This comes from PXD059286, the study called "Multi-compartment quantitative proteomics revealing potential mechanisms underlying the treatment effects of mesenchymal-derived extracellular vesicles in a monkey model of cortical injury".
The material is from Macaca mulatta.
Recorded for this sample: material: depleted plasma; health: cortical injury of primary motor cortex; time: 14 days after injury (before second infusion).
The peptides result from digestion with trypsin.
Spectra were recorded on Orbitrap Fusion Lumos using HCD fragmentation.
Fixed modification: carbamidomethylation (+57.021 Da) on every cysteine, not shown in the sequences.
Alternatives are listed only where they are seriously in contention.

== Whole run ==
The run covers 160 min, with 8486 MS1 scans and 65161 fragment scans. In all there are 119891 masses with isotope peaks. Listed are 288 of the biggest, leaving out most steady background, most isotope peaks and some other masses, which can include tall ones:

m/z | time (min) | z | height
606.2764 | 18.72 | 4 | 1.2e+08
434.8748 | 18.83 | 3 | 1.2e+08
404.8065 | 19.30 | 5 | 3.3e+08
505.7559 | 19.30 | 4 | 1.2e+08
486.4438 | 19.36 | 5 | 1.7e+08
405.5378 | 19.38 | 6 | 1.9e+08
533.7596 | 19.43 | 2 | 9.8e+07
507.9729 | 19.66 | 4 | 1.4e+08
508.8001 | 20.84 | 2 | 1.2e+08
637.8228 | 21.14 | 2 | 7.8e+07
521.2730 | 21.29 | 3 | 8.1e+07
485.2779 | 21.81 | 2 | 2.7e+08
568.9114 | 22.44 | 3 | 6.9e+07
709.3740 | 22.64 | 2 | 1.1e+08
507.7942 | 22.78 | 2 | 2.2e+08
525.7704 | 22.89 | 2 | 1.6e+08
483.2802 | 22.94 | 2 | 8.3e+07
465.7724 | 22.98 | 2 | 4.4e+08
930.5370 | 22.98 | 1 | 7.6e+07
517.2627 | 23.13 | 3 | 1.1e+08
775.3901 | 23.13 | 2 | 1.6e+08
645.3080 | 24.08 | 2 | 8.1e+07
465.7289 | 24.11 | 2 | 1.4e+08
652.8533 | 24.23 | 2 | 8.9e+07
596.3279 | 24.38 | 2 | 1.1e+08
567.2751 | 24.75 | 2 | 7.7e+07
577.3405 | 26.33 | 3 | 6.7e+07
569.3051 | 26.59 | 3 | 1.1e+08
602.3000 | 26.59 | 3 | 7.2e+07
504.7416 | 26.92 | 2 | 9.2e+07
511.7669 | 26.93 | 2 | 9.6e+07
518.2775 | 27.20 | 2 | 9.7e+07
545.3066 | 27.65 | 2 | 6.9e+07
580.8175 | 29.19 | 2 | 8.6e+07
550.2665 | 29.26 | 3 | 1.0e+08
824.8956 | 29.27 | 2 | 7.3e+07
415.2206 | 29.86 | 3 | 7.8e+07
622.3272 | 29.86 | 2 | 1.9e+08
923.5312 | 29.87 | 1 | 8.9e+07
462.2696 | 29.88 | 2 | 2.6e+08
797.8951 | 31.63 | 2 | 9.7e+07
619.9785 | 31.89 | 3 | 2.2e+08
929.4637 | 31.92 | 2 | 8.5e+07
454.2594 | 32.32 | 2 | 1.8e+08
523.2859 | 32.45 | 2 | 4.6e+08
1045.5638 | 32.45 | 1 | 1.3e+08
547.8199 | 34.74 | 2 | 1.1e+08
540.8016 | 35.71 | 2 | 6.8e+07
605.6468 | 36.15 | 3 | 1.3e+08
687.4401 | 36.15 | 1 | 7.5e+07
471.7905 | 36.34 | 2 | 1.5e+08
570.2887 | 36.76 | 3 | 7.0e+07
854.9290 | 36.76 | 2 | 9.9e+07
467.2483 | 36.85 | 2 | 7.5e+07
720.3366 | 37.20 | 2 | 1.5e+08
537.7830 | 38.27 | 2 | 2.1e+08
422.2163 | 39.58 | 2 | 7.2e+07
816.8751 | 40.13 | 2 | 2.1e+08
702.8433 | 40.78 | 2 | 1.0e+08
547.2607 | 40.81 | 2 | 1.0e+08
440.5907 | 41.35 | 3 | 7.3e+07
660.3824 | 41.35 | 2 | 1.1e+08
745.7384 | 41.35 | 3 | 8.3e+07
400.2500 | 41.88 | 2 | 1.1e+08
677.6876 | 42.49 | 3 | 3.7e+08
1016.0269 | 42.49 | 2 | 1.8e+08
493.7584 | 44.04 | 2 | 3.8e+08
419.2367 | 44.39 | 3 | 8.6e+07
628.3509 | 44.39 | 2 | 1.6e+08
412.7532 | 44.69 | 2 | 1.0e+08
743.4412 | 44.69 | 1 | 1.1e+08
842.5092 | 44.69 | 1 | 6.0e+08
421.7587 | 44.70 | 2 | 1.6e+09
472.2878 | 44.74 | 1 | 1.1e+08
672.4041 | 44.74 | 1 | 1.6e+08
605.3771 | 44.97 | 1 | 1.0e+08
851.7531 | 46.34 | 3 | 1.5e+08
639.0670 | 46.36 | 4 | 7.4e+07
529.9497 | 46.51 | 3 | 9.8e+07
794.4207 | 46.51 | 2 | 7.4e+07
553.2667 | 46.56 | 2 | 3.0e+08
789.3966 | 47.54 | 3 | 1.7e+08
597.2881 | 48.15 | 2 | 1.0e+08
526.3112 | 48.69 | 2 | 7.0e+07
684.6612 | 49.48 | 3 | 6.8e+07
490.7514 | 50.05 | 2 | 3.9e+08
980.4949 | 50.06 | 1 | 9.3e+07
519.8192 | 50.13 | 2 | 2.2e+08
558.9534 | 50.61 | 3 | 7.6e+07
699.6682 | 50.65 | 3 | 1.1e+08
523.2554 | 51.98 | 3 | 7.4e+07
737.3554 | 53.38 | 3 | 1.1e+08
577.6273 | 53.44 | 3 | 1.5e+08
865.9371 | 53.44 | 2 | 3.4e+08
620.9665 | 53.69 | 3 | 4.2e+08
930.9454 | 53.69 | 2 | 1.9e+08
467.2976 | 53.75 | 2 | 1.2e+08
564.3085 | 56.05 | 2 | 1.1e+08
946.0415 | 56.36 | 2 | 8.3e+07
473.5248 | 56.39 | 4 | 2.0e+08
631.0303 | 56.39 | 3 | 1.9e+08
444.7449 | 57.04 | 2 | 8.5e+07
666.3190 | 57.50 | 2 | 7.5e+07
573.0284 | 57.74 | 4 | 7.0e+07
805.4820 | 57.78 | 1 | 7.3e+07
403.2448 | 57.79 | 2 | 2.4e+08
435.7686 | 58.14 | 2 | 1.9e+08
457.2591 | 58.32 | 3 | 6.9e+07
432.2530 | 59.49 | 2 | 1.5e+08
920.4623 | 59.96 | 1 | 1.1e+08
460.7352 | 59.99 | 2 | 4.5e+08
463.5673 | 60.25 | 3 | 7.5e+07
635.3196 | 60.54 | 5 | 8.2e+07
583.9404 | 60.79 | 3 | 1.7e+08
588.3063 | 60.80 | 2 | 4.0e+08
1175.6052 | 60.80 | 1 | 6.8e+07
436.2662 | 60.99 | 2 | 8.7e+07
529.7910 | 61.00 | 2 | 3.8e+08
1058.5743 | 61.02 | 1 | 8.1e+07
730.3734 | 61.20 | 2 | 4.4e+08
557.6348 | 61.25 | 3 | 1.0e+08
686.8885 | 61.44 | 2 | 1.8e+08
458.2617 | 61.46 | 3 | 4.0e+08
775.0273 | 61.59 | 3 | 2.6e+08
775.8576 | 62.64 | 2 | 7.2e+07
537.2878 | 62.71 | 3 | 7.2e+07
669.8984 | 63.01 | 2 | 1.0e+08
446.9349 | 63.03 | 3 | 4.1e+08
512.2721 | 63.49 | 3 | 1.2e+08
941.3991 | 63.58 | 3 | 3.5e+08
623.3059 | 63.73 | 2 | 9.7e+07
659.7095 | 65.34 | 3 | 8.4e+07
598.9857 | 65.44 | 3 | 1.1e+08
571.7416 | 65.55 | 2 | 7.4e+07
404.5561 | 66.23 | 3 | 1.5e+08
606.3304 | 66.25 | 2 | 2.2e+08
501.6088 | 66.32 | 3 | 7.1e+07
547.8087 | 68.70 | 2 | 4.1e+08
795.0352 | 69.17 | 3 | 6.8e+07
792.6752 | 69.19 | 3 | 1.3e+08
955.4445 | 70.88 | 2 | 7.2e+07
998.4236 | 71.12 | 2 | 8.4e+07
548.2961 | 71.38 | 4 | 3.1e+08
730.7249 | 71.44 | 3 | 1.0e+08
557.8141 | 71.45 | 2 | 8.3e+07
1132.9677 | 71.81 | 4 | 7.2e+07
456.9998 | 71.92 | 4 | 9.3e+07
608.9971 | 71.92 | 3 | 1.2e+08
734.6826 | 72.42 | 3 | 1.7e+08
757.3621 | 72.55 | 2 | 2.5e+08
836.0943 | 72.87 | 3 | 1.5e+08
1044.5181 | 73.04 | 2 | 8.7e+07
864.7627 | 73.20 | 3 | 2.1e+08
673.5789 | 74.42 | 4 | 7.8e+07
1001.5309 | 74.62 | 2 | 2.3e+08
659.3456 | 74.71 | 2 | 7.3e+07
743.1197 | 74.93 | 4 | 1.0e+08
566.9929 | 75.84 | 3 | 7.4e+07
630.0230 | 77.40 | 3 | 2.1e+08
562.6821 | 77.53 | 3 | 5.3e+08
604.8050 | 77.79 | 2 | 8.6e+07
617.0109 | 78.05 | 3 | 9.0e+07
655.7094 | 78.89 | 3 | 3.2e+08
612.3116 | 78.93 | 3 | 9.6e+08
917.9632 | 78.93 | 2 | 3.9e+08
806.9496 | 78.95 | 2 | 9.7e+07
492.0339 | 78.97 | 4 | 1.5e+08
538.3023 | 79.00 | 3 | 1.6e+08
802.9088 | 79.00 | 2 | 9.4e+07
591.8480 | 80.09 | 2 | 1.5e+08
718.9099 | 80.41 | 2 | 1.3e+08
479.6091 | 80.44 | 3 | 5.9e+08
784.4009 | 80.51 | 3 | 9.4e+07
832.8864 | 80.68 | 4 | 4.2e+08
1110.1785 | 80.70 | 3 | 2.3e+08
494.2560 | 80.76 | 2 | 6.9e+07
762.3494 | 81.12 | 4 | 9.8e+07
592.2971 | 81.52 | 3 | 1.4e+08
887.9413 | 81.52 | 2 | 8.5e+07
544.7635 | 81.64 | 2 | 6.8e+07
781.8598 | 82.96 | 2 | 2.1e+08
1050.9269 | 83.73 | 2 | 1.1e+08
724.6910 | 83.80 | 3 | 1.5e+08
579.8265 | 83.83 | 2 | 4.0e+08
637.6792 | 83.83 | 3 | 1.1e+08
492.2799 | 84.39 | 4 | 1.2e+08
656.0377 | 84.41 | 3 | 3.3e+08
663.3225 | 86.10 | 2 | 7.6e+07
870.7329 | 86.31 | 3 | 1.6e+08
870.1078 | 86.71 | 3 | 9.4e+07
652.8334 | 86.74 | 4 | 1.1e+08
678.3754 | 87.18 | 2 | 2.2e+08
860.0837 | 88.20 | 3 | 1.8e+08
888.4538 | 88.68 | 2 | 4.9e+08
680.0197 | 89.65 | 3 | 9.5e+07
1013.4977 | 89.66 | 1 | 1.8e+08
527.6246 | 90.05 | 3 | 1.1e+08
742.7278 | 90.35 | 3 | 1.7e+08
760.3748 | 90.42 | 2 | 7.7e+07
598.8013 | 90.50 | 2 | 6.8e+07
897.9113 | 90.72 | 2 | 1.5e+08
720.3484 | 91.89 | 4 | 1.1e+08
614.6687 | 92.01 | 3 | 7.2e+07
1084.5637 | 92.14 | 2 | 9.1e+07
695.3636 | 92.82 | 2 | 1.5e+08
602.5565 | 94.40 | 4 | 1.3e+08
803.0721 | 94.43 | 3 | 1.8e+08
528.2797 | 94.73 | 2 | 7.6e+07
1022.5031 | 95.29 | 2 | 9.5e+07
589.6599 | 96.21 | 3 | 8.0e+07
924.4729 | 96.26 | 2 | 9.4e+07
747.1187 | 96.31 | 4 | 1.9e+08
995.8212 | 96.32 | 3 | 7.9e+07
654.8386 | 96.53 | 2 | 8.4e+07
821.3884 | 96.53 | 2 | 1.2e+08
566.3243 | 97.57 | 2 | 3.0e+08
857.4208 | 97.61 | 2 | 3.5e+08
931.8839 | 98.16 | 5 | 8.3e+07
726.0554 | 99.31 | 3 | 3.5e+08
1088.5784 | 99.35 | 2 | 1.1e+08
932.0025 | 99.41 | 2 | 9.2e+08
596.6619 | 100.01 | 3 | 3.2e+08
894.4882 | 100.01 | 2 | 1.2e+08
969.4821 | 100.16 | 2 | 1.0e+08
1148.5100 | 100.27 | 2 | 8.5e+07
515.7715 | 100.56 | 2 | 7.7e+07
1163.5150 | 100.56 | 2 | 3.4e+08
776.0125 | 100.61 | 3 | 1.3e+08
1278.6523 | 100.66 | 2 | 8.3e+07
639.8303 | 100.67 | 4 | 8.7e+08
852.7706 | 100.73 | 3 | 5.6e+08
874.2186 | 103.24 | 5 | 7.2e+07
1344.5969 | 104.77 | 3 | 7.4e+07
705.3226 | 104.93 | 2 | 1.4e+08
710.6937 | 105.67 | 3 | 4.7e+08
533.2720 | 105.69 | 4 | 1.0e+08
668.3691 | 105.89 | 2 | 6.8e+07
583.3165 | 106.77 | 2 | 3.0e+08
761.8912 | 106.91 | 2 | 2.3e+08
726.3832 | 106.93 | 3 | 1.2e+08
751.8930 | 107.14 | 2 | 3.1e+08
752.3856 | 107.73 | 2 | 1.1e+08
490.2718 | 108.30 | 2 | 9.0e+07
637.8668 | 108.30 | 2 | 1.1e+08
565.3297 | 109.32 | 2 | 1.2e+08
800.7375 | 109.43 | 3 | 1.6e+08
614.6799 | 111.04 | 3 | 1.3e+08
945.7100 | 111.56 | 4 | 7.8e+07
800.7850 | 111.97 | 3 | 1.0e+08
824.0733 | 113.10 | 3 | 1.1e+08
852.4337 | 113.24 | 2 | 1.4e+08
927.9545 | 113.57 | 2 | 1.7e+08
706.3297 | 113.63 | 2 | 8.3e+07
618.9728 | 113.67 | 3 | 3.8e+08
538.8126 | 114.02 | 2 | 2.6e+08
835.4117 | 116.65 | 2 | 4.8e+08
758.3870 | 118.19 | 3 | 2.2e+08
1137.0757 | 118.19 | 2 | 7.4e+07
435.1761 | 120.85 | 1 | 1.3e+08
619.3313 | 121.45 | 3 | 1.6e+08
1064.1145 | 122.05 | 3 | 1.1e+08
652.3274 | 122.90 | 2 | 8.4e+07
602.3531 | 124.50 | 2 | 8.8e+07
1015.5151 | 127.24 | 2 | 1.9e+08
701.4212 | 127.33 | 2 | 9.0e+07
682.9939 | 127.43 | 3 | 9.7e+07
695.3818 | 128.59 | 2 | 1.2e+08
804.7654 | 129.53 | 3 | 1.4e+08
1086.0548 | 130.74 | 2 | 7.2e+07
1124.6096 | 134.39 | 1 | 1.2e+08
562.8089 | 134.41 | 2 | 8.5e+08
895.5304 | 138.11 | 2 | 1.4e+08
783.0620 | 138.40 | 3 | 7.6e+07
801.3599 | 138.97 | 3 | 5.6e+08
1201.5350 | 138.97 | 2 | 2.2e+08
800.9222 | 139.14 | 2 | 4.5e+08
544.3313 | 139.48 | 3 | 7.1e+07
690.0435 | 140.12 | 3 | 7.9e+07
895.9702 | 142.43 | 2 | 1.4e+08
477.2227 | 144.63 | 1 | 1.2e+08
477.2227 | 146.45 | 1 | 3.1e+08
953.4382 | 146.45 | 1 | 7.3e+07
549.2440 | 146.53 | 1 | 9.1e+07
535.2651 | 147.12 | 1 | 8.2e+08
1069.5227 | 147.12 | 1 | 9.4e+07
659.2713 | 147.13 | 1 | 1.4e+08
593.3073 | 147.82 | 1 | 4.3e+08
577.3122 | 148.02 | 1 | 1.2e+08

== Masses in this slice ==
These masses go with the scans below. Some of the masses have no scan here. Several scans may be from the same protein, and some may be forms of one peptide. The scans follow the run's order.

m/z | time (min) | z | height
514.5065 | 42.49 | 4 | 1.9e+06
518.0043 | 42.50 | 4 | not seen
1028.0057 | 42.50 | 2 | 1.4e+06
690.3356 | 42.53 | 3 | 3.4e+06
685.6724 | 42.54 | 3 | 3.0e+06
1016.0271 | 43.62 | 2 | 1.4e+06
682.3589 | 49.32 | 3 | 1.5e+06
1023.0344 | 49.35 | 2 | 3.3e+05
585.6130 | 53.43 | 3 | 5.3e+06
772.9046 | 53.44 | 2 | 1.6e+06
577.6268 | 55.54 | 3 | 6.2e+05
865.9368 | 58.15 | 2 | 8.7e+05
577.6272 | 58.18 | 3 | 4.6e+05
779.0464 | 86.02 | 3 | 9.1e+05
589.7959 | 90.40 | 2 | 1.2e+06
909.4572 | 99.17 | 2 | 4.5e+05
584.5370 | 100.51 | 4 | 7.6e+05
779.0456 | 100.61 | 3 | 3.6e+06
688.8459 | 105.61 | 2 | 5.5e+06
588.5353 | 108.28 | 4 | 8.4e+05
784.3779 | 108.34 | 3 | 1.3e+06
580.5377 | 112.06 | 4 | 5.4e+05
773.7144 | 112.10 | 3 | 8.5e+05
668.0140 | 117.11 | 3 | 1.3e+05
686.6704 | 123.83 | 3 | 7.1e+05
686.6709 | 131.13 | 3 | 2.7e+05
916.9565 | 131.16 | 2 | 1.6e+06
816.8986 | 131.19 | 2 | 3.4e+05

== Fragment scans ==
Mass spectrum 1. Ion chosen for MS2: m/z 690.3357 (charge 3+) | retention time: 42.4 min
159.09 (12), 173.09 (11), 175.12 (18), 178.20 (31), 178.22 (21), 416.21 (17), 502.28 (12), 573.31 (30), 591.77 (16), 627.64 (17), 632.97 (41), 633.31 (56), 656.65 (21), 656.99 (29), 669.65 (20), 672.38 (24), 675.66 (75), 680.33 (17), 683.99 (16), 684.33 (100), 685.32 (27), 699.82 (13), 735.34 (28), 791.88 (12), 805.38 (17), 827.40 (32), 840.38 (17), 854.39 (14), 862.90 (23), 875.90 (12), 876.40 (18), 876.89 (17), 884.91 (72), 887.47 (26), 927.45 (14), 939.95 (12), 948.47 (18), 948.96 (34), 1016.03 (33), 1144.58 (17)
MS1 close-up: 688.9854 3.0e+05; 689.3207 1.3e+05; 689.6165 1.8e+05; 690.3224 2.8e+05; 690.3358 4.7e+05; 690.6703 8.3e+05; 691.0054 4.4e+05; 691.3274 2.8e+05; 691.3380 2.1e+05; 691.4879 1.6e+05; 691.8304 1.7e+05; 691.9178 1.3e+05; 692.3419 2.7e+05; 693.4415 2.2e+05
Leading candidate: TAKDALTSVQESQVAQQAR + a calcium ion in place of two protons (+37.947 Da) (site open) (confidence 0.90)
From: Apolipoprotein C-III (EGK_06927, G7NC97)
Assigned peaks:
173.09  b2
175.12  y1
416.21  b4
502.28  y4
573.31  y5
591.77  b11²⁺
632.97  y17³⁺
633.31  y17³⁺ M+1
656.65  y18³⁺
656.99  y18³⁺ M+1
672.38  y6
684.33  p-H2O³⁺
735.34  y13²⁺
791.88  y14²⁺
827.40  y15²⁺
875.90  y16-H2O²⁺
876.40  y16-NH3²⁺
884.91  y16²⁺
939.95  y17-H2O²⁺
948.96  y17²⁺

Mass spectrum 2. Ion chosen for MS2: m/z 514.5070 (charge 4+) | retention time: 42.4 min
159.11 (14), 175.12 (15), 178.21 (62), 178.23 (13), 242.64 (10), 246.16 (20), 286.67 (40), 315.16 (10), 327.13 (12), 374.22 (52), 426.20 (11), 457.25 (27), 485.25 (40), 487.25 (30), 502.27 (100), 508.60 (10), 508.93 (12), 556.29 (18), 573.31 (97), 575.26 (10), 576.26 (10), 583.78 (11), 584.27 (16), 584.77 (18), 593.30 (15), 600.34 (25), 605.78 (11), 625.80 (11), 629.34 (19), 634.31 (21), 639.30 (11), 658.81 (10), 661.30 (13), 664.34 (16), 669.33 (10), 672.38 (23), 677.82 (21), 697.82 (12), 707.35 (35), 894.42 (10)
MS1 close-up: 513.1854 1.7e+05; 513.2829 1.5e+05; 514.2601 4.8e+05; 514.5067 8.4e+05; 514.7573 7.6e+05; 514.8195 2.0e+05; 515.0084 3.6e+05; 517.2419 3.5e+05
Compared with scan 1, the neutral mass is about 13.99 Da lighter. Shared peaks include scan 1's y1, y4, y5 and y6. Moved by the same mass, divided by the ion's charge: that scan's b11²⁺ to 584.77.
Leading candidate: TAKDALTSVQESQVAQQAR with an aluminium ion in place of three protons (+23.958 Da) (unlocalised) (confidence 0.90)
From: Apolipoprotein C-III (EGK_06927, G7NC97)
Assigned peaks:
175.12  y1
246.16  y2
374.22  y3
485.25  y4-NH3
487.25  b5
502.27  y4
556.29  y5-NH3
573.31  y5
576.26  b11-NH3²⁺
584.77  b11²⁺
600.34  b6
634.31  y11²⁺
672.38  y6
677.82  y12²⁺

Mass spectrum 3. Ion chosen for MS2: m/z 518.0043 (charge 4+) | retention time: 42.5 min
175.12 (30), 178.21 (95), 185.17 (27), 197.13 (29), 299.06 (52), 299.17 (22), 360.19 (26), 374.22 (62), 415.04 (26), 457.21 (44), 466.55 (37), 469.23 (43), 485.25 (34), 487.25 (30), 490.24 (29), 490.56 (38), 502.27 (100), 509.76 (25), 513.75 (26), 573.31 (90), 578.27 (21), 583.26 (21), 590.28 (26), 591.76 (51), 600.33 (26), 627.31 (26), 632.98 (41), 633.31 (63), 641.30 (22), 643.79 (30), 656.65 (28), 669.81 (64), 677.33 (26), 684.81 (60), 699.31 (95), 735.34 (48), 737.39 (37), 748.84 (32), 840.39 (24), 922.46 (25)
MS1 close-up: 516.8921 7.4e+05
Same neutral mass as scan 1, in a different charge state and at about the same time. The peaks in common include scan 1's b11²⁺, y1, y4, y5, y13²⁺, y17³⁺ and y18³⁺.
Leading candidate: TAKDALTSVQESQVAQQAR and a calcium ion in place of two protons (+37.947 Da), position not fixed by the fragments (confidence 0.90)
From: Apolipoprotein C-III (EGK_06927, G7NC97)
Assigned peaks:
175.12  y1
299.17  int. QVA
374.22  y3
469.23  b5-H2O
485.25  y4-NH3
487.25  b5
502.27  y4
513.75  p-NH3⁴⁺
573.31  y5
583.26  b11-NH3²⁺
591.76  b11²⁺
600.33  b6
632.98  y17³⁺
633.31  y17³⁺ M+1
641.30  y11²⁺
656.65  y18³⁺
684.81  y12²⁺
699.31  b13²⁺
735.34  y13²⁺
748.84  b14²⁺

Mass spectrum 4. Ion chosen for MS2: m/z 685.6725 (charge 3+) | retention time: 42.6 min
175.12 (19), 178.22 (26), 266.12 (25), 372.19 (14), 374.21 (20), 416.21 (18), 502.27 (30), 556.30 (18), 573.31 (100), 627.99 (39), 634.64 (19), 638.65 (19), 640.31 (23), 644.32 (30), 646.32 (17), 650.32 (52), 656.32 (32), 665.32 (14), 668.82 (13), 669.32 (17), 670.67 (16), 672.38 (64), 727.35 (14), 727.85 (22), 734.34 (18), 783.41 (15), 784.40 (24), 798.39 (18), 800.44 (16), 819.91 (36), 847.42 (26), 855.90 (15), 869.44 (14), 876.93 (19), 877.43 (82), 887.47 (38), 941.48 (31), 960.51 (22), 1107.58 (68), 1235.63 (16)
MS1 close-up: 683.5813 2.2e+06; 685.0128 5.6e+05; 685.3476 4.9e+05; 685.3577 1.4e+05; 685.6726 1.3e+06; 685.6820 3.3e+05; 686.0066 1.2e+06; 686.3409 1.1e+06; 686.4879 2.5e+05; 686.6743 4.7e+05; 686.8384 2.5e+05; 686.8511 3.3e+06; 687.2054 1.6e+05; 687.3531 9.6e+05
Leading candidate: TAKDALTSVQESQVAQQAR and an aluminium ion in place of three protons (+23.958 Da), position not fixed by the fragments (confidence 0.40)
From: Apolipoprotein C-III (EGK_06927, G7NC97), if the peptide is right
Assigned peaks:
175.12  y1
374.21  y3
416.21  b4
502.27  y4
573.31  y5
668.82  y12-H2O²⁺
672.38  y6
783.41  y7-NH3
800.44  y7

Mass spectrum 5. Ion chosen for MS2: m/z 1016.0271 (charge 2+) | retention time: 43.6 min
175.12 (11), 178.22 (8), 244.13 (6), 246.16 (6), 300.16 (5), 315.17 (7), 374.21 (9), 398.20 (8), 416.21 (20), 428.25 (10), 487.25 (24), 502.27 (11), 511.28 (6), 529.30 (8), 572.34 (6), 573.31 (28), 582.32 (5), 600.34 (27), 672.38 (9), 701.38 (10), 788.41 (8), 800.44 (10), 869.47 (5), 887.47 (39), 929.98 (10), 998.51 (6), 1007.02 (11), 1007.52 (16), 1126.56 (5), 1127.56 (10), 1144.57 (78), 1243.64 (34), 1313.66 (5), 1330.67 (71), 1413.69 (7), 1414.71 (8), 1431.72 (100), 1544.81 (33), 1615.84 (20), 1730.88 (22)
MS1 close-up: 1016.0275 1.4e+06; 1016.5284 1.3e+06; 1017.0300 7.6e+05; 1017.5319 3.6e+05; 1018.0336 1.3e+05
Relative to scan 2, this peptide measures about 23.96 Da lighter. The peaks in common include that scan's b5, b6, y1, y2, y3, y4, y5 and y6.
Leading candidate: TAKDALTSVQESQVAQQAR (confidence 0.99)
From: Apolipoprotein C-III (EGK_06927, G7NC97)
Assigned peaks:
175.12  y1
244.13  int. KD
246.16  y2
300.16  int. DAL
315.17  int. AKD
374.21  y3
398.20  b4-H2O
416.21  b4
428.25  int. KDAL
487.25  b5
502.27  y4
572.34  a6
573.31  y5
582.32  b6-H2O
600.34  b6
672.38  y6
701.38  b7
788.41  b8
800.44  y7
869.47  b9-H2O
887.47  b9
929.98  y17²⁺
998.51  b10-NH3
1007.02  p-H2O²⁺
1007.52  p-NH3²⁺
1126.56  b11-H2O
1127.56  b11-NH3
1144.57  b11
1243.64  y11
1313.66  y12-NH3
1330.67  y12
1413.69  y13-H2O
1414.71  y13-NH3
1431.72  y13
1544.81  y14
1615.84  y15
1730.88  y16

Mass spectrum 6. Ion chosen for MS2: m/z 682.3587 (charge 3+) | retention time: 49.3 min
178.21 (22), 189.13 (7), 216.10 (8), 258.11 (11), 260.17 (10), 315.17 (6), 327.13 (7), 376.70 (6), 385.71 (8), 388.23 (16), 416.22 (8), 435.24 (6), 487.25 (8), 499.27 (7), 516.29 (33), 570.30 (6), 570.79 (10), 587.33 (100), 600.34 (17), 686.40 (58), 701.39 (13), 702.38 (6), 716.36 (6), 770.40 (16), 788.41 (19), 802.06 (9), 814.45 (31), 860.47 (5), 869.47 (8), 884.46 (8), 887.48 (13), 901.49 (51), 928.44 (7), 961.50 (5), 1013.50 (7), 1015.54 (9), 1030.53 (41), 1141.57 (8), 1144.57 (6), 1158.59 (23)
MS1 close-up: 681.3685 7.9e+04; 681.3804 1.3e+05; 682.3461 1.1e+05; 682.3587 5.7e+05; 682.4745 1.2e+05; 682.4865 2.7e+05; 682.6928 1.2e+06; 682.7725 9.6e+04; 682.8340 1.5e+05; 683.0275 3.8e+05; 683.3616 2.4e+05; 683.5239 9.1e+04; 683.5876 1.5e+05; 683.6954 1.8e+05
Against scan 5, the neutral mass is about 14.01 Da heavier. The peaks in common include that scan's b4, b5, b6, b7, b8 and b9. Moved by the same mass: that scan's y1 to 189.13, y2 to 260.17, y3 to 388.23, y4 to 516.29, y5 to 587.33.
Leading candidate: TAKDALTSVQESQVAQQAR[+14.0157] (confidence 0.90)
From: Apolipoprotein C-III (EGK_06927, G7NC97)
Assigned peaks:
189.13  y1
216.10  int. SQ
258.11  int. QE
260.17  y2
315.17  int. AKD
385.71  b8-H2O²⁺
388.23  y3
416.22  b4
435.24  b9-H2O²⁺
487.25  b5
499.27  y4-NH3
516.29  y4
570.30  y5-NH3
570.79  y10-H2O²⁺
587.33  y5
600.34  b6
686.40  y6
701.39  b7
770.40  b8-H2O
788.41  b8
814.45  y7
869.47  b9-H2O
884.46  y8-NH3
887.48  b9
901.49  y8
1013.50  y9-NH3
1015.54  b10
1030.53  y9
1141.57  y10-NH3
1158.59  y10

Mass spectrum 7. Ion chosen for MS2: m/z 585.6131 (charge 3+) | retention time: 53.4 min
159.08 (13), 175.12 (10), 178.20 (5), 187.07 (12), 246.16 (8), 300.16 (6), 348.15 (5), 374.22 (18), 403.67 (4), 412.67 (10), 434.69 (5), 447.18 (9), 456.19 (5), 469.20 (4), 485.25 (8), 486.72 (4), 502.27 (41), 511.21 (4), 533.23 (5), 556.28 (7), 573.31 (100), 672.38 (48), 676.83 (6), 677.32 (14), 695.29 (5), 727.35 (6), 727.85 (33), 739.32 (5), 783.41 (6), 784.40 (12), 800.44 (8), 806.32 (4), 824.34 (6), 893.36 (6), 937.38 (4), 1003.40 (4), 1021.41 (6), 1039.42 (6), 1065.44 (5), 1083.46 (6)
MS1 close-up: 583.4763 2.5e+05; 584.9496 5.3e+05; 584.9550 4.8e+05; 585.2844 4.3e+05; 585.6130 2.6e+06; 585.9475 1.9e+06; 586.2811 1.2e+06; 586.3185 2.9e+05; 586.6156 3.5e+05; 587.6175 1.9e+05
Relative to scan 2, the neutral mass is about 300.18 Da lighter. The peaks in common include that scan's y1, y2, y3, y4, y5 and y6. Shifted by that mass: that scan's b5 to 187.07 (b2 here), b6 to 300.16 (b3 here).
Leading candidate: DALTSVQESQVAQQAR with an aluminium ion in place of three protons (+23.958 Da) (unlocalised) (confidence 0.90)
From: Apolipoprotein C-III (EGK_06927, G7NC97)
Assigned peaks:
159.08  a2
175.12  y1
187.07  b2
246.16  y2
300.16  b3
374.22  y3
485.25  y4-NH3
502.27  y4
556.28  y5-NH3
573.31  y5
672.38  y6
783.41  y7-NH3
800.44  y7
937.38  b9-H2O
1065.44  b10-H2O
1083.46  b10

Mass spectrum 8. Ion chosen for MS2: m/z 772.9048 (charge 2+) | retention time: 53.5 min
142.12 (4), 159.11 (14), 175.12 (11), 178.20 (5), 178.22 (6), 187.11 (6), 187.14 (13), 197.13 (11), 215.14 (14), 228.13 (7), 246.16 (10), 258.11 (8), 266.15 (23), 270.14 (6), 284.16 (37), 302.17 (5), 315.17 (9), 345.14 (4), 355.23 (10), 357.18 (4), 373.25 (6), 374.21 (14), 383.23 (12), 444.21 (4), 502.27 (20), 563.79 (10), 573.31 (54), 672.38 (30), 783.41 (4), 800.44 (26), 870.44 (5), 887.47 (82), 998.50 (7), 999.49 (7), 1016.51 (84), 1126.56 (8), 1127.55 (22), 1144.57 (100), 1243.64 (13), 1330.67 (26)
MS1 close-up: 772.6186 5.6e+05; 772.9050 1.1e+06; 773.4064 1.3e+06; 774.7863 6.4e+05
Compared with scan 5, the neutral mass is about 486.24 Da lighter. Shared peaks include scan 5's y2, y3, y4, y5, y6, y7, y11 and y12. Moved by the same mass: scan 5's b7 to 215.14 (b2 here), b8 to 302.17 (b3 here).
Leading candidate: LTSVQESQVAQQAR (confidence 0.99)
From: Apolipoprotein C-III (EGK_06927, G7NC97)
Assigned peaks:
159.11  int. SV-CO
175.12  y1
187.11  int. SV
187.14  a2
197.13  b2-H2O
215.14  b2
228.13  int. VQ
246.16  y2
258.11  int. QE
284.16  b3-H2O
302.17  b3
315.17  int. SVQ
345.14  int. QES
374.21  y3
383.23  b4-H2O
444.21  int. SVQE
502.27  y4
563.79  y10-H2O²⁺
573.31  y5
672.38  y6
783.41  y7-NH3
800.44  y7
870.44  y8-NH3
887.47  y8
998.50  y9-H2O
999.49  y9-NH3
1016.51  y9
1126.56  y10-H2O
1127.55  y10-NH3
1144.57  y10
1243.64  y11
1330.67  y12

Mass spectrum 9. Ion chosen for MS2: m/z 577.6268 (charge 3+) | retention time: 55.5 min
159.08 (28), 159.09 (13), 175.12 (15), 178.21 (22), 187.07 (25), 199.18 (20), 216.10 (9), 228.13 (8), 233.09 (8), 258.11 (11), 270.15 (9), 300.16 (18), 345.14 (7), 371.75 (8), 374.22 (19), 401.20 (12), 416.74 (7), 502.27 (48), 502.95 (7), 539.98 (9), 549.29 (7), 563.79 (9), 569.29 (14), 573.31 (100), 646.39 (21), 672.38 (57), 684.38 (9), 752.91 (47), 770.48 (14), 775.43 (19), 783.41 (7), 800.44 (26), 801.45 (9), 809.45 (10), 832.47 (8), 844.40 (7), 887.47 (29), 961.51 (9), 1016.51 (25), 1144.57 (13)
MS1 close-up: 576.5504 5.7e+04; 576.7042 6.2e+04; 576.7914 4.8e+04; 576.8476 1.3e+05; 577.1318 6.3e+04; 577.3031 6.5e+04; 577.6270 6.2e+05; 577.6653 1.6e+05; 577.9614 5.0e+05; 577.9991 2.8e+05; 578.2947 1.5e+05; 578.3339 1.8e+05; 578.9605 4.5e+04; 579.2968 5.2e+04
Relative to scan 7, this peptide measures about 23.96 Da lighter. Shared peaks include that scan's b2, b3, y1, y3, y4, y5, y6 and y7.
Leading candidate: DALTSVQESQVAQQAR (confidence 0.99)
From: Apolipoprotein C-III (EGK_06927, G7NC97)
Assigned peaks:
159.08  a2
175.12  y1
187.07  b2
216.10  int. SQ
228.13  int. VQ
258.11  int. QE
300.16  b3
345.14  int. QES
374.22  y3
401.20  b4
502.27  y4
563.79  y10-H2O²⁺
569.29  b6-H2O
573.31  y5
672.38  y6
783.41  y7-NH3
800.44  y7
844.40  b8
887.47  y8
1016.51  y9
1144.57  y10
Probable co-eluting peptide: IIHRIHWESASLLR/3 at m/z 577.66, with y6 646.39, b6 770.48, y7 775.43, y8 961.51

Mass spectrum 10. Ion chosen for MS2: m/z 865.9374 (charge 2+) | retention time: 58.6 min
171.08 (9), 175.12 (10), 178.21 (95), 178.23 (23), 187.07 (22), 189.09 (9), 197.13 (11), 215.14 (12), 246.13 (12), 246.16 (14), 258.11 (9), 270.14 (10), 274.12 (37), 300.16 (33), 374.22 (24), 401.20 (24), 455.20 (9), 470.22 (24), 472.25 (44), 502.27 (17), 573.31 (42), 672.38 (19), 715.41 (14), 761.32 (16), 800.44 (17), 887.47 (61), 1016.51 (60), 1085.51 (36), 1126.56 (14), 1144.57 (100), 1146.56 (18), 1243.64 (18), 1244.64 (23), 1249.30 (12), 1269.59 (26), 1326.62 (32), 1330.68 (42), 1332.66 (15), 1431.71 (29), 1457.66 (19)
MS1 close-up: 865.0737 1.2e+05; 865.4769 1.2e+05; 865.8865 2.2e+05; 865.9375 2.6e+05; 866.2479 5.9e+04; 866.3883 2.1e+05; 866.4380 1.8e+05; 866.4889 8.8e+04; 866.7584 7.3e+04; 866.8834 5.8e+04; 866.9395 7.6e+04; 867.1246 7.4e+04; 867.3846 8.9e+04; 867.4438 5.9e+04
The same neutral mass as scan 9, in a different charge state, but 3 min later. The peaks in common include that scan's y3, y4, y5, y6, y7, y8, y9 and y10.
Leading candidate: DALTSVQESQVAQQAR (confidence 0.99)
From: Apolipoprotein C-III (EGK_06927, G7NC97)
Assigned peaks:
171.08  int. TS-H2O
175.12  y1
187.07  b2
189.09  int. TS
197.13  int. LT-H2O
215.14  int. LT
246.16  y2
258.11  int. QE
300.16  b3
374.22  y3
401.20  b4
470.22  b5-H2O
502.27  y4
573.31  y5
672.38  y6
800.44  y7
887.47  y8
1016.51  y9
1126.56  y10-H2O
1144.57  y10
1243.64  y11
1244.64  y11 M+1
1330.68  y12
1431.71  y13
Probable co-eluting peptide: LCMGPSPNLCEPNNK/2 at m/z 865.89, with b2 274.12, y4 472.25, y9 1085.51, y11 1269.59, y12 1326.62

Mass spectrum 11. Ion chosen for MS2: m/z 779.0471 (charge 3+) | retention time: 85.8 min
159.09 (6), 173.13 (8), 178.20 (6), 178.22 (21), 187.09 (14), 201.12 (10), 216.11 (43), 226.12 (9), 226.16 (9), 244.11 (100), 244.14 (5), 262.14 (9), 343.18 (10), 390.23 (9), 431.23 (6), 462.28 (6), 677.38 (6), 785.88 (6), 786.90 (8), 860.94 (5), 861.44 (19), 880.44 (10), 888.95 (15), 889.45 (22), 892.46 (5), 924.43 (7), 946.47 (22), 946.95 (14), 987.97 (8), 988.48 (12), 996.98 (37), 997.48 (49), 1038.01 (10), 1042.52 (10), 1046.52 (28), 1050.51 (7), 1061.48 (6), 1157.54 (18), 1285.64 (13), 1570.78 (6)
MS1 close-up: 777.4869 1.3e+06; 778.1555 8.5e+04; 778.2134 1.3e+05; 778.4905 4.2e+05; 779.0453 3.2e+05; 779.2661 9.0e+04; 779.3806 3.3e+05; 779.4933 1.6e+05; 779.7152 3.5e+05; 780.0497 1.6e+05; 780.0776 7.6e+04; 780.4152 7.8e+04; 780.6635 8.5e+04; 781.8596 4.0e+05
Leading candidate: GWVTDGFSSLKDYW[+15.9949]STVKDK (confidence 0.75)
From: Apolipoprotein C-III (EGK_06927, G7NC97), if the peptide is right
Assigned peaks:
159.09  imm(W)
173.13  int. VT-CO
201.12  int. VT
216.11  a2
244.11  b2
262.14  y2
343.18  b3
390.23  y3
431.23  y7-H2O²⁺
677.38  y6
786.90  y13²⁺
861.44  y7-H2O
880.44  y15-NH3²⁺
888.95  y15²⁺
889.45  y15²⁺ M+1
946.47  y16²⁺
987.97  y17-H2O²⁺
996.98  y17²⁺
997.48  y17²⁺ M+1
1038.01  y18-NH3²⁺
1042.52  y8
1046.52  y18²⁺
1157.54  y9
1285.64  y10

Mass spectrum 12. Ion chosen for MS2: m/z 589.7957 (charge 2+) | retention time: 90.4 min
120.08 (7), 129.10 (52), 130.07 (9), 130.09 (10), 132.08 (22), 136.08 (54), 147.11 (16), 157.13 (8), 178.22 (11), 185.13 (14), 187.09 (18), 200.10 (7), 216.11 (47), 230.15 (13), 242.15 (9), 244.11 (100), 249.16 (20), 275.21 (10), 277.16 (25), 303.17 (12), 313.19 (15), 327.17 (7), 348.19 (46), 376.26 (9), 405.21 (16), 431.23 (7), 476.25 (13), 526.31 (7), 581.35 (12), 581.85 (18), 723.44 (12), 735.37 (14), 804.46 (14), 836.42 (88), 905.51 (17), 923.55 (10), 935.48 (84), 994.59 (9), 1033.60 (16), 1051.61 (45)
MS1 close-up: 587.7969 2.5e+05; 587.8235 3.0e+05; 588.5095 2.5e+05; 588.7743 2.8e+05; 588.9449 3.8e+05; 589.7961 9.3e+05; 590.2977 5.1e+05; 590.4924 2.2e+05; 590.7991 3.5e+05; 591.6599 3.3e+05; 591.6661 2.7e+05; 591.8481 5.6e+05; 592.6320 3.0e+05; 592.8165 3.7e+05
Leading candidate: GWVTD[-18.0106]GFSSLK (confidence 0.15); else GWVTDGFS[-18.0106]SLK (confidence 0.10); else GWVTDGFSS[-18.0106]LK (confidence 0.10)
Same sequence; the site is what is uncertain.
From: Apolipoprotein C-III (EGK_06927, G7NC97), if the peptide is right
Assigned peaks, taking the likeliest candidate:
120.08  imm(F)
129.10  y1-H2O
130.09  y1-NH3
147.11  y1
216.11  a2
244.11  b2
735.37  y7
836.42  y8
935.48  y9

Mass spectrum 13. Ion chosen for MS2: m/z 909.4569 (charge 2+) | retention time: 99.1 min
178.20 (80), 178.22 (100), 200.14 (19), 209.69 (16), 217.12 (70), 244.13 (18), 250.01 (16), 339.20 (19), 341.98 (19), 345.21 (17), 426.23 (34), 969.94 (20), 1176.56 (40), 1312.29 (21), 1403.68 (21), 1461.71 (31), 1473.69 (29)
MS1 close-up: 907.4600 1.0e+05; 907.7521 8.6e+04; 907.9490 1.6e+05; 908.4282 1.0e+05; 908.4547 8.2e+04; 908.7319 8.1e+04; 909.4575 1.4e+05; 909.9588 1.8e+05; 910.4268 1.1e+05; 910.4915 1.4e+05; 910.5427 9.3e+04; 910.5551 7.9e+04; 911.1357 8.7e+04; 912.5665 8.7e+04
Leading candidate: DKLSGFWDLNPEAKPT (confidence 0.90)
From: Apolipoprotein C-III (EGK_06927, G7NC97)
Assigned peaks:
200.14  int. AK
217.12  y2
244.13  b2
339.20  b3-H2O
345.21  y3
426.23  b4-H2O
1176.56  b10
1461.71  y13
1473.69  b13

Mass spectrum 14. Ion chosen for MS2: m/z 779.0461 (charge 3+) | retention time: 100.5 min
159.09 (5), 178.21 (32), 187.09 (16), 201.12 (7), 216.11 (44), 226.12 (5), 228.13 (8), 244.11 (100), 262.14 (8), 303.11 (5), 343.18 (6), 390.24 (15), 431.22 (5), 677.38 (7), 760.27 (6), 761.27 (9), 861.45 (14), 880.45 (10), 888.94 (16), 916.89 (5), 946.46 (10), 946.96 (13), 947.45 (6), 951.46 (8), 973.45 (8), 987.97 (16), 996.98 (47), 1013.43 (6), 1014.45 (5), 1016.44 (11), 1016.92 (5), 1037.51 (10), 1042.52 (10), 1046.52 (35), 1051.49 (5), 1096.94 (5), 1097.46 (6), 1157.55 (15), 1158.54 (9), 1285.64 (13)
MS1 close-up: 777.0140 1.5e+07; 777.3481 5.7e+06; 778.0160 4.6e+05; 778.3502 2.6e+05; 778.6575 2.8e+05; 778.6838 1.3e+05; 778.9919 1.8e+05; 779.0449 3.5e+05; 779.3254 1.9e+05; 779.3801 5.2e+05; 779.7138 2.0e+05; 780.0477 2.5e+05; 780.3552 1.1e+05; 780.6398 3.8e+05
Leading candidate: GWVTDGFSSLKDYW[+15.9949]STVKDK (confidence 0.75)
From: Apolipoprotein C-III (EGK_06927, G7NC97), if the peptide is right
Assigned peaks:
159.09  imm(W)
201.12  int. VT
216.11  a2
244.11  b2
262.14  y2
343.18  b3
390.24  y3
431.22  y7-H2O²⁺
677.38  y6
861.45  y7-H2O
888.94  y15²⁺
946.46  y16²⁺
946.96  y16²⁺ M+1
973.45  b17²⁺
987.97  y17-H2O²⁺
996.98  y17²⁺
1037.51  b18²⁺
1042.52  y8
1046.52  y18²⁺
1157.55  y9
1285.64  y10

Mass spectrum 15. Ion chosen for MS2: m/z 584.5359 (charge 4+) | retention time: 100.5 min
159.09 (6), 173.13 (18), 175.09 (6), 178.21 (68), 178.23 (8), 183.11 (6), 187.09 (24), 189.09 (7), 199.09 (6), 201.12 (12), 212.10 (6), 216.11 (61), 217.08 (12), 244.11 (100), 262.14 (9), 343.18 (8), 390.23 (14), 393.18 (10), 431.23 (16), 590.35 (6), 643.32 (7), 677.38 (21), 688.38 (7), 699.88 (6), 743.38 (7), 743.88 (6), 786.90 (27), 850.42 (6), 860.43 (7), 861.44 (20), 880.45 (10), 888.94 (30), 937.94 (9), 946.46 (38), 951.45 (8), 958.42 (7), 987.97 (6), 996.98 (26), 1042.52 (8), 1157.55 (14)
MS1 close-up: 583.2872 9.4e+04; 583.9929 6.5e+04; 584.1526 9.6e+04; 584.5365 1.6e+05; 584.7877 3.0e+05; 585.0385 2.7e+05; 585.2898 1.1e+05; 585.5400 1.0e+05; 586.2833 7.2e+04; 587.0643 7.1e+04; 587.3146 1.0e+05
Leading candidate: GWVTDGFSSLKDYW[+15.9949]STVKDK (confidence 0.75)
From: Apolipoprotein C-III (EGK_06927, G7NC97), if the peptide is right
Assigned peaks:
159.09  imm(W)
173.13  int. VT-CO
183.11  int. VT-H2O
189.09  int. ST
201.12  int. VT
216.11  a2
217.08  int. TD
244.11  b2
262.14  y2
343.18  b3
390.23  y3
431.23  y7-H2O²⁺
590.35  y5
643.32  y10²⁺
677.38  y6
699.88  y11²⁺
743.38  y12²⁺
786.90  y13²⁺
860.43  y14²⁺
861.44  y7-H2O
888.94  y15²⁺
937.94  y16-NH3²⁺
946.46  y16²⁺
987.97  y17-H2O²⁺
996.98  y17²⁺
1042.52  y8
1157.55  y9

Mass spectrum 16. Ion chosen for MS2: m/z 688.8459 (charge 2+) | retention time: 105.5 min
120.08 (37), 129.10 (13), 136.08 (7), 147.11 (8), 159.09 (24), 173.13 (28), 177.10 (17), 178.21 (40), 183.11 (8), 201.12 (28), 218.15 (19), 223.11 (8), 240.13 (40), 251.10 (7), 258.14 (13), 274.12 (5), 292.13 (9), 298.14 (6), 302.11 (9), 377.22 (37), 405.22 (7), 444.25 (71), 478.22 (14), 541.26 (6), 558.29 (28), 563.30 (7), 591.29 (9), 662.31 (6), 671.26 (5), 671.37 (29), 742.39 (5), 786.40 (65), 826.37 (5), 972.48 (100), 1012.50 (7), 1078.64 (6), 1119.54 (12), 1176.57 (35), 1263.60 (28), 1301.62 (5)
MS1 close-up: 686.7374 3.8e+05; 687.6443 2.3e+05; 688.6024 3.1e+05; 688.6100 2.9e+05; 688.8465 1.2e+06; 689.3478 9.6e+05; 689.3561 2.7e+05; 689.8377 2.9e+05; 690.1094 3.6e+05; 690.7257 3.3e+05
Leading candidate: LSGFWDLNPEAK (confidence 0.99)
From: Apolipoprotein C-III (EGK_06927, G7NC97)
Assigned peaks:
120.08  imm(F)
129.10  y1-H2O
147.11  y1
159.09  imm(W)
173.13  a2
183.11  b2-H2O
201.12  b2
218.15  y2
240.13  b3-H2O
258.14  b3
274.12  int. WD-CO
292.13  int. SGF
298.14  int. PEA
302.11  int. WD
377.22  a4
405.22  b4
444.25  y4
478.22  y8-NH3²⁺
541.26  y5-NH3
558.29  y5
563.30  a5
591.29  b5
671.37  y6
786.40  y7
972.48  y8
1119.54  y9
1176.57  y10
1263.60  y11

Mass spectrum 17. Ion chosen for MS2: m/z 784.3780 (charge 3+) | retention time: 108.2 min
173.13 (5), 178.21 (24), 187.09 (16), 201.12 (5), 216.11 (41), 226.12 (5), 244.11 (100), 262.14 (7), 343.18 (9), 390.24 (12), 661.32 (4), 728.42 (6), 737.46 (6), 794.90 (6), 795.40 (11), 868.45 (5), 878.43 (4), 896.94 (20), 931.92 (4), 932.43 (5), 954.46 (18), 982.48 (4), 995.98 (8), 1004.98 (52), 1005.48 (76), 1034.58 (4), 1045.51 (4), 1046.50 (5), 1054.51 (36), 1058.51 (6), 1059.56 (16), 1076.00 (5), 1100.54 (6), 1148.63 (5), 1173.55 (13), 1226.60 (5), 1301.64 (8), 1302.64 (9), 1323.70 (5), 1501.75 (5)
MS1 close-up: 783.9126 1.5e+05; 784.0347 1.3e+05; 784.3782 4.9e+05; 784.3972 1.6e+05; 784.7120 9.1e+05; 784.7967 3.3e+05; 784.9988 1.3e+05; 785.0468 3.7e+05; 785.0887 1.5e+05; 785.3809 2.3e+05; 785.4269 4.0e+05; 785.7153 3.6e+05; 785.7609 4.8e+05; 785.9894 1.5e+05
Leading candidate: GWVTDGFSSLKDYW[+31.9898]STVKDK (confidence 0.85)
From: Apolipoprotein C-III (EGK_06927, G7NC97)
Assigned peaks:
173.13  int. VT-CO
201.12  int. VT
216.11  a2
244.11  b2
262.14  y2
343.18  b3
390.24  y3
794.90  y13²⁺
878.43  y7-NH3
896.94  y15²⁺
931.92  b16²⁺
932.43  b16²⁺ M+1
954.46  y16²⁺
995.98  y17-H2O²⁺
1004.98  y17²⁺
1005.48  y17²⁺ M+1
1045.51  b18²⁺
1054.51  y18²⁺
1058.51  y8
1173.55  y9
1301.64  y10
1302.64  y10 M+1
1501.75  y12

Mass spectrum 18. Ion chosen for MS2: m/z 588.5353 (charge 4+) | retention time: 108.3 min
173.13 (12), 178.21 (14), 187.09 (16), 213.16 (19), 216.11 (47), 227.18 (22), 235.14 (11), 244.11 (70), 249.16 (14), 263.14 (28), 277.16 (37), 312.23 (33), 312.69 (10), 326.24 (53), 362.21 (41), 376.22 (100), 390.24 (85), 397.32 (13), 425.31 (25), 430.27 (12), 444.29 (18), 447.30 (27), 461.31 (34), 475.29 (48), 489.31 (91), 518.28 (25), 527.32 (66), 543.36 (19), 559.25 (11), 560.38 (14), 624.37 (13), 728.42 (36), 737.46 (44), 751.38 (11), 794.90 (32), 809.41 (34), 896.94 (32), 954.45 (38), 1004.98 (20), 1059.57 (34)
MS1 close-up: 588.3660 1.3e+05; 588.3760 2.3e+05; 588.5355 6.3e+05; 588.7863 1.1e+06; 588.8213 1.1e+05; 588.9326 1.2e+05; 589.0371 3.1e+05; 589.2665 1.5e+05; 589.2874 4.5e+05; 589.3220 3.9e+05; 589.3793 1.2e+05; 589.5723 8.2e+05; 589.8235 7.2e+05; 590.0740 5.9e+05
Leading candidate: GWVTDGFSSLKDYW[+31.9898]STVKDK (confidence 0.35)
From: Apolipoprotein C-III (EGK_06927, G7NC97), if the peptide is right
Assigned peaks:
216.11  a2
244.11  b2
489.31  y4
559.25  b5
751.38  y12²⁺
794.90  y13²⁺
896.94  y15²⁺
954.45  y16²⁺
1004.98  y17²⁺

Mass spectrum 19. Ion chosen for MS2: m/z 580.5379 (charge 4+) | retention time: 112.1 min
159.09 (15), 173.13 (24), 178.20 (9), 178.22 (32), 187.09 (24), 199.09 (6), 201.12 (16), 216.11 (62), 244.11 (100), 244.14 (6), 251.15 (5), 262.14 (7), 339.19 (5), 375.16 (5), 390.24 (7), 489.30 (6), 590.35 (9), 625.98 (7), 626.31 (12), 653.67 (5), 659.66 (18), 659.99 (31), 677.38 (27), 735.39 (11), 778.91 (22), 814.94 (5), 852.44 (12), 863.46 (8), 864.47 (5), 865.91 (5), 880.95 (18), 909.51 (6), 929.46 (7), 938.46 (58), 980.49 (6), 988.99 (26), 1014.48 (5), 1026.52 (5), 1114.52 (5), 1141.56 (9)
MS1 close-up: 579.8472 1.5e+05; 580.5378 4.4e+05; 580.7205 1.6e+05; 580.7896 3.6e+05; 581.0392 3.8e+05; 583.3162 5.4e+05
Compared with scan 17, the neutral mass is about 31.99 Da lighter. Shared peaks include that scan's b2, y2 and y3. Moved by the same mass, divided by the ion's charge: scan 17's y8 to 1026.52, y9 to 1141.56, y13²⁺ to 778.91, y15²⁺ to 880.95, y16²⁺ to 938.46.
Leading candidate: GWVTDGFSSLKDYWSTVKDK (confidence 0.99)
From: Apolipoprotein C-III (EGK_06927, G7NC97)
Assigned peaks:
159.09  imm(W)
173.13  int. VT-CO
201.12  int. VT
216.11  a2
244.11  b2
262.14  y2
339.19  y6²⁺
390.24  y3
489.30  y4
590.35  y5
625.98  y16³⁺
626.31  y16³⁺ M+1
659.66  y17³⁺
659.99  y17³⁺ M+1
677.38  y6
735.39  y12²⁺
778.91  y13²⁺
852.44  y14²⁺
863.46  y7
880.95  y15²⁺
929.46  y16-H2O²⁺
938.46  y16²⁺
988.99  y17²⁺
1026.52  y8
1141.56  y9

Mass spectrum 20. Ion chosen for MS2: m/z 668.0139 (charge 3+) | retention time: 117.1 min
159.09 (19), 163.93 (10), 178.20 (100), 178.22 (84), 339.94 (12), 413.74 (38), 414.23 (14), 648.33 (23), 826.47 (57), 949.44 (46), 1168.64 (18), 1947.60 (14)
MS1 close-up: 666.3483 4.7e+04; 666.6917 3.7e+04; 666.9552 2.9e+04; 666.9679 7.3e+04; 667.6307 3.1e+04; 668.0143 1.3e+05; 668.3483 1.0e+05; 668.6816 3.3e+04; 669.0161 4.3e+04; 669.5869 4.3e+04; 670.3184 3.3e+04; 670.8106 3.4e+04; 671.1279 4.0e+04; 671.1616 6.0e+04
Leading candidate: DKLSGFWDLNPEAKPTLA (confidence 0.60)
From: Apolipoprotein C-III (EGK_06927, G7NC97), if the peptide is right
Assigned peaks:
159.09  imm(W)
413.74  y8²⁺
648.33  b6
826.47  y8
949.44  b8
1168.64  y11

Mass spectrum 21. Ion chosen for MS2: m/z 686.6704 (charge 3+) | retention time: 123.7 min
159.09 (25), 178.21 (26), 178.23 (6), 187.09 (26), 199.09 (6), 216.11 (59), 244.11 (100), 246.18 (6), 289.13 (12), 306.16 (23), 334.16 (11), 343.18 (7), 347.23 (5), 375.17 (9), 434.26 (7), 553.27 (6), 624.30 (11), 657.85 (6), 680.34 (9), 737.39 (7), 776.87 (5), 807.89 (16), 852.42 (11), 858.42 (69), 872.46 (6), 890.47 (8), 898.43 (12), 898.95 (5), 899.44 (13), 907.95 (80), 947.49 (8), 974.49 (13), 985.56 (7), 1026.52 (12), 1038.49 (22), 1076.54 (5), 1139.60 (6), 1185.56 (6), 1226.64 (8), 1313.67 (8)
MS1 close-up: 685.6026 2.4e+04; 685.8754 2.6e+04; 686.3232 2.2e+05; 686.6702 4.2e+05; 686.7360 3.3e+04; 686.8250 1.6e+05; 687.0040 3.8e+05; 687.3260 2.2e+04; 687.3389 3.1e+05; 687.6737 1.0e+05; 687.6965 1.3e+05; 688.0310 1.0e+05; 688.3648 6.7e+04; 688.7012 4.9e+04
Compared with scan 19, this peptide measures about 261.13 Da lighter. The peaks in common include that scan's b2. Moved by the same mass, divided by the ion's charge: that scan's y16²⁺ to 807.89 (y14²⁺ here), y17²⁺ to 858.42 (y15²⁺ here).
Leading candidate: GWVTD[-18.0106]GFSSLKDYWSTVK (confidence 0.80); else GWVTDGFS[-18.0106]SLKDYWSTVK (confidence 0.05)
Same sequence; the site is what is uncertain.
From: Apolipoprotein C-III (EGK_06927, G7NC97)
Assigned peaks, taking the likeliest candidate:
159.09  imm(W)
216.11  a2
244.11  b2
246.18  y2
343.18  b3
347.23  y3
375.17  int. WST
434.26  y4
807.89  y14²⁺
858.42  y15²⁺
898.43  y7
898.95  y16-H2O²⁺
899.44  y16-NH3²⁺
907.95  y16²⁺
1026.52  y8
1139.60  y9
1226.64  y10
1313.67  y11

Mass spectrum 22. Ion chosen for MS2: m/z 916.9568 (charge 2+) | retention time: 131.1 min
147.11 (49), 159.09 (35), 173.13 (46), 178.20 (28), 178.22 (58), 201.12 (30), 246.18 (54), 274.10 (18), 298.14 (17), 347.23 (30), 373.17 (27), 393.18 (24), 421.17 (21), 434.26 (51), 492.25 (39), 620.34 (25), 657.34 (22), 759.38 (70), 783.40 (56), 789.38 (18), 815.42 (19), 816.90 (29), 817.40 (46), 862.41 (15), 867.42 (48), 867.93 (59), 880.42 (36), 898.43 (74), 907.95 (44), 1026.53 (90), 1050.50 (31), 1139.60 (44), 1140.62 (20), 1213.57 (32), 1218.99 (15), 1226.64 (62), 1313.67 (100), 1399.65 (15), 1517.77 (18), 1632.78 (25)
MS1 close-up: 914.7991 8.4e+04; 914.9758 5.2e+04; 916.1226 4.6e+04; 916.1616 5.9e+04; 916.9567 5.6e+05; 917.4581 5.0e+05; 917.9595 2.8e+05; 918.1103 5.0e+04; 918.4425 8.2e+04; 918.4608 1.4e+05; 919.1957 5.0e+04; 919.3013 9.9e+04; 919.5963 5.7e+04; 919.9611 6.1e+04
Leading candidate: VTDGFSSLKDYWSTVK (confidence 0.99)
From: Apolipoprotein C-III (EGK_06927, G7NC97)
Assigned peaks:
147.11  y1
159.09  imm(W)
173.13  a2
201.12  b2
246.18  y2
274.10  int. TDG
298.14  b3-H2O
347.23  y3
373.17  b4
421.17  int. TDGF
434.26  y4
620.34  y5
657.34  y11²⁺
759.38  y13²⁺
783.40  y6
789.38  b8-H2O
816.90  y14²⁺
817.40  y14²⁺ M+1
867.42  y15²⁺
867.93  y15²⁺ M+1
880.42  y7-H2O
898.43  y7
907.95  p-H2O²⁺
1026.53  y8
1050.50  b10
1139.60  y9
1213.57  b11
1226.64  y10
1313.67  y11
1399.65  b12
1517.77  y13
1632.78  y14

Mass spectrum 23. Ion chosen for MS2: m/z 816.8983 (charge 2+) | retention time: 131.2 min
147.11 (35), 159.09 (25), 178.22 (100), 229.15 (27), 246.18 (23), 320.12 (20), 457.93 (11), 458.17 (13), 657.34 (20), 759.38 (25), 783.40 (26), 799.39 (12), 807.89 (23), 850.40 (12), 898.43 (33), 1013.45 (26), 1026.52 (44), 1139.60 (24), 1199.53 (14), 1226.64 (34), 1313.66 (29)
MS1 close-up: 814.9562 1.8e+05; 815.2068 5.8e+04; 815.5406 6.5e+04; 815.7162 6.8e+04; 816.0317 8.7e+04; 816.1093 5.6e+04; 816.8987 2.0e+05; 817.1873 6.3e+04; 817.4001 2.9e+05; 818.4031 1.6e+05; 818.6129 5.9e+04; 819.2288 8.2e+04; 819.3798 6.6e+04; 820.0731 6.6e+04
Against scan 22, the neutral mass is about 200.12 Da lighter. The two peak together, so the shorter may have broken off the longer in the ion source. The peaks in common include that scan's y6, y7, y8, y9, y10, y11, y11²⁺ and y13²⁺. Shifted by that mass: scan 22's b11 to 1013.45 (b9 here), b12 to 1199.53 (b10 here).
Leading candidate: DGFSSLKDYWSTVK (confidence 0.99)
From: Apolipoprotein C-III (EGK_06927, G7NC97)
Assigned peaks:
147.11  y1
159.09  imm(W)
229.15  y2-NH3
246.18  y2
320.12  b3
657.34  y11²⁺
759.38  y13²⁺
783.40  y6
807.89  p-H2O²⁺
898.43  y7
1013.45  b9
1026.52  y8
1139.60  y9
1199.53  b10
1226.64  y10
1313.66  y11

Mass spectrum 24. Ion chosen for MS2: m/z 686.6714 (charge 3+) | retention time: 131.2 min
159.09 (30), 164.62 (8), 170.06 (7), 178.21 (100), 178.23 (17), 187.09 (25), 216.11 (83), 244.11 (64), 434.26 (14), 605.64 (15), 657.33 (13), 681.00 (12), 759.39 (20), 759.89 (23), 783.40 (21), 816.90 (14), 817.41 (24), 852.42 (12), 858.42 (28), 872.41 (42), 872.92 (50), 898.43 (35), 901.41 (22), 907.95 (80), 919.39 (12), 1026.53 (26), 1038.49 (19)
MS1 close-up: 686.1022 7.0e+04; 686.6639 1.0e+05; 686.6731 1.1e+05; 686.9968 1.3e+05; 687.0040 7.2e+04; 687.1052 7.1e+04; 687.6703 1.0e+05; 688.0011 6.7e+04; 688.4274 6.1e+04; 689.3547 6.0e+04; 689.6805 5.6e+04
Relative to scan 22, this peptide measures about 225.09 Da heavier. Recurring here: that scan's y4, y6, y7, y8, y11²⁺, y13²⁺ and y14²⁺.
Leading candidate: GWVT[-18.0106]DGFSSLKDYWSTVK (confidence 0.80); else GWVTD[-18.0106]GFSSLKDYWSTVK (confidence 0.05)
Same sequence; the site is what is uncertain.
From: Apolipoprotein C-III (EGK_06927, G7NC97)
Assigned peaks, taking the likeliest candidate:
159.09  imm(W)
216.11  a2
244.11  b2
434.26  y4
605.64  y16³⁺
657.33  y11²⁺
681.00  p-NH3³⁺
759.39  y13²⁺
759.89  y13²⁺ M+1
783.40  y6
816.90  y14²⁺
858.42  y15²⁺
898.43  y7
907.95  y16²⁺
919.39  b9
1026.53  y8

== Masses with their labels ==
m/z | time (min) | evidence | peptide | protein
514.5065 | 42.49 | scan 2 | TAKDALTSVQESQVAQQAR with an aluminium ion in place of three protons (+23.958 Da) (unlocalised) | Apolipoprotein C-III (G7NC97)
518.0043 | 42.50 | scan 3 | TAKDALTSVQESQVAQQAR + a calcium ion in place of two protons (+37.947 Da) (site open) | Apolipoprotein C-III (G7NC97)
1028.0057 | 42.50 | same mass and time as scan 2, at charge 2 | TAKDALTSVQESQVAQQAR, carrying an aluminium ion in place of three protons (+23.958 Da) at an undetermined site | Apolipoprotein C-III (G7NC97)
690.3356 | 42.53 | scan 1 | TAKDALTSVQESQVAQQAR with a calcium ion in place of two protons (+37.947 Da) (unlocalised) | Apolipoprotein C-III (G7NC97)
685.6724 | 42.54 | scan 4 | TAKDALTSVQESQVAQQAR, carrying an aluminium ion in place of three protons (+23.958 Da) at an undetermined site (only a guess) | Apolipoprotein C-III (G7NC97), if the peptide is right
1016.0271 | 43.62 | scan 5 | TAKDALTSVQESQVAQQAR | Apolipoprotein C-III (G7NC97)
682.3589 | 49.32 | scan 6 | TAKDALTSVQESQVAQQAR[+14.0157] | Apolipoprotein C-III (G7NC97)
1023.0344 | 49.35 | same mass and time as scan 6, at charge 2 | TAKDALTSVQESQVAQQAR[+14.0157] | Apolipoprotein C-III (G7NC97)
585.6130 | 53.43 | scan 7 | DALTSVQESQVAQQAR with an aluminium ion in place of three protons (+23.958 Da) (unlocalised) | Apolipoprotein C-III (G7NC97)
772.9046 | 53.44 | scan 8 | LTSVQESQVAQQAR | Apolipoprotein C-III (G7NC97)
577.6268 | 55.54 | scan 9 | DALTSVQESQVAQQAR | Apolipoprotein C-III (G7NC97)
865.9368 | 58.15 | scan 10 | DALTSVQESQVAQQAR | Apolipoprotein C-III (G7NC97)
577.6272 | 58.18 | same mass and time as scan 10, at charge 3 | DALTSVQESQVAQQAR | Apolipoprotein C-III (G7NC97)
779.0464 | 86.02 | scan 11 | GWVTDGFSSLKDYW[+15.9949]STVKDK (uncertain) | Apolipoprotein C-III (G7NC97), if the peptide is right
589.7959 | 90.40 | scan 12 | GWVTD[-18.0106]GFSSLK (only a guess) | Apolipoprotein C-III (G7NC97), if the peptide is right
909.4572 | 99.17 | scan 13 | DKLSGFWDLNPEAKPT | Apolipoprotein C-III (G7NC97)
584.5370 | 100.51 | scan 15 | GWVTDGFSSLKDYW[+15.9949]STVKDK (uncertain) | Apolipoprotein C-III (G7NC97), if the peptide is right
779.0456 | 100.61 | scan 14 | GWVTDGFSSLKDYW[+15.9949]STVKDK (uncertain) | Apolipoprotein C-III (G7NC97), if the peptide is right
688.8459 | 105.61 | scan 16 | LSGFWDLNPEAK | Apolipoprotein C-III (G7NC97)
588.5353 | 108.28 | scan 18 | GWVTDGFSSLKDYW[+31.9898]STVKDK (only a guess) | Apolipoprotein C-III (G7NC97), if the peptide is right
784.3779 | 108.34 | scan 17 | GWVTDGFSSLKDYW[+31.9898]STVKDK | Apolipoprotein C-III (G7NC97)
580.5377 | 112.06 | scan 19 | GWVTDGFSSLKDYWSTVKDK | Apolipoprotein C-III (G7NC97)
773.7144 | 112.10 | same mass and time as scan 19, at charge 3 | GWVTDGFSSLKDYWSTVKDK | Apolipoprotein C-III (G7NC97)
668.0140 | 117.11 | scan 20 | DKLSGFWDLNPEAKPTLA (uncertain) | Apolipoprotein C-III (G7NC97), if the peptide is right
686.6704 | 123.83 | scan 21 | GWVTD[-18.0106]GFSSLKDYWSTVK (site uncertain) | Apolipoprotein C-III (G7NC97)
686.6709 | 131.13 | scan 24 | GWVT[-18.0106]DGFSSLKDYWSTVK (site uncertain) | Apolipoprotein C-III (G7NC97)
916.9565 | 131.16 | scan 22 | VTDGFSSLKDYWSTVK | Apolipoprotein C-III (G7NC97)
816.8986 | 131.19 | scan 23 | DGFSSLKDYWSTVK | Apolipoprotein C-III (G7NC97)

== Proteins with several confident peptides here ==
- Scans 1, 2, 3, 5, 6, 7, 8, 9, 10, 13, 16, 17, 19, 21, 22, 23 and 24: 9 peptides of Apolipoprotein C-III (EGK_06927, G7NC97). These scans cover residues 60-112 of its 117 residues. Scans 4, 11, 12, 14, 15, 18 and 20 may belong here too.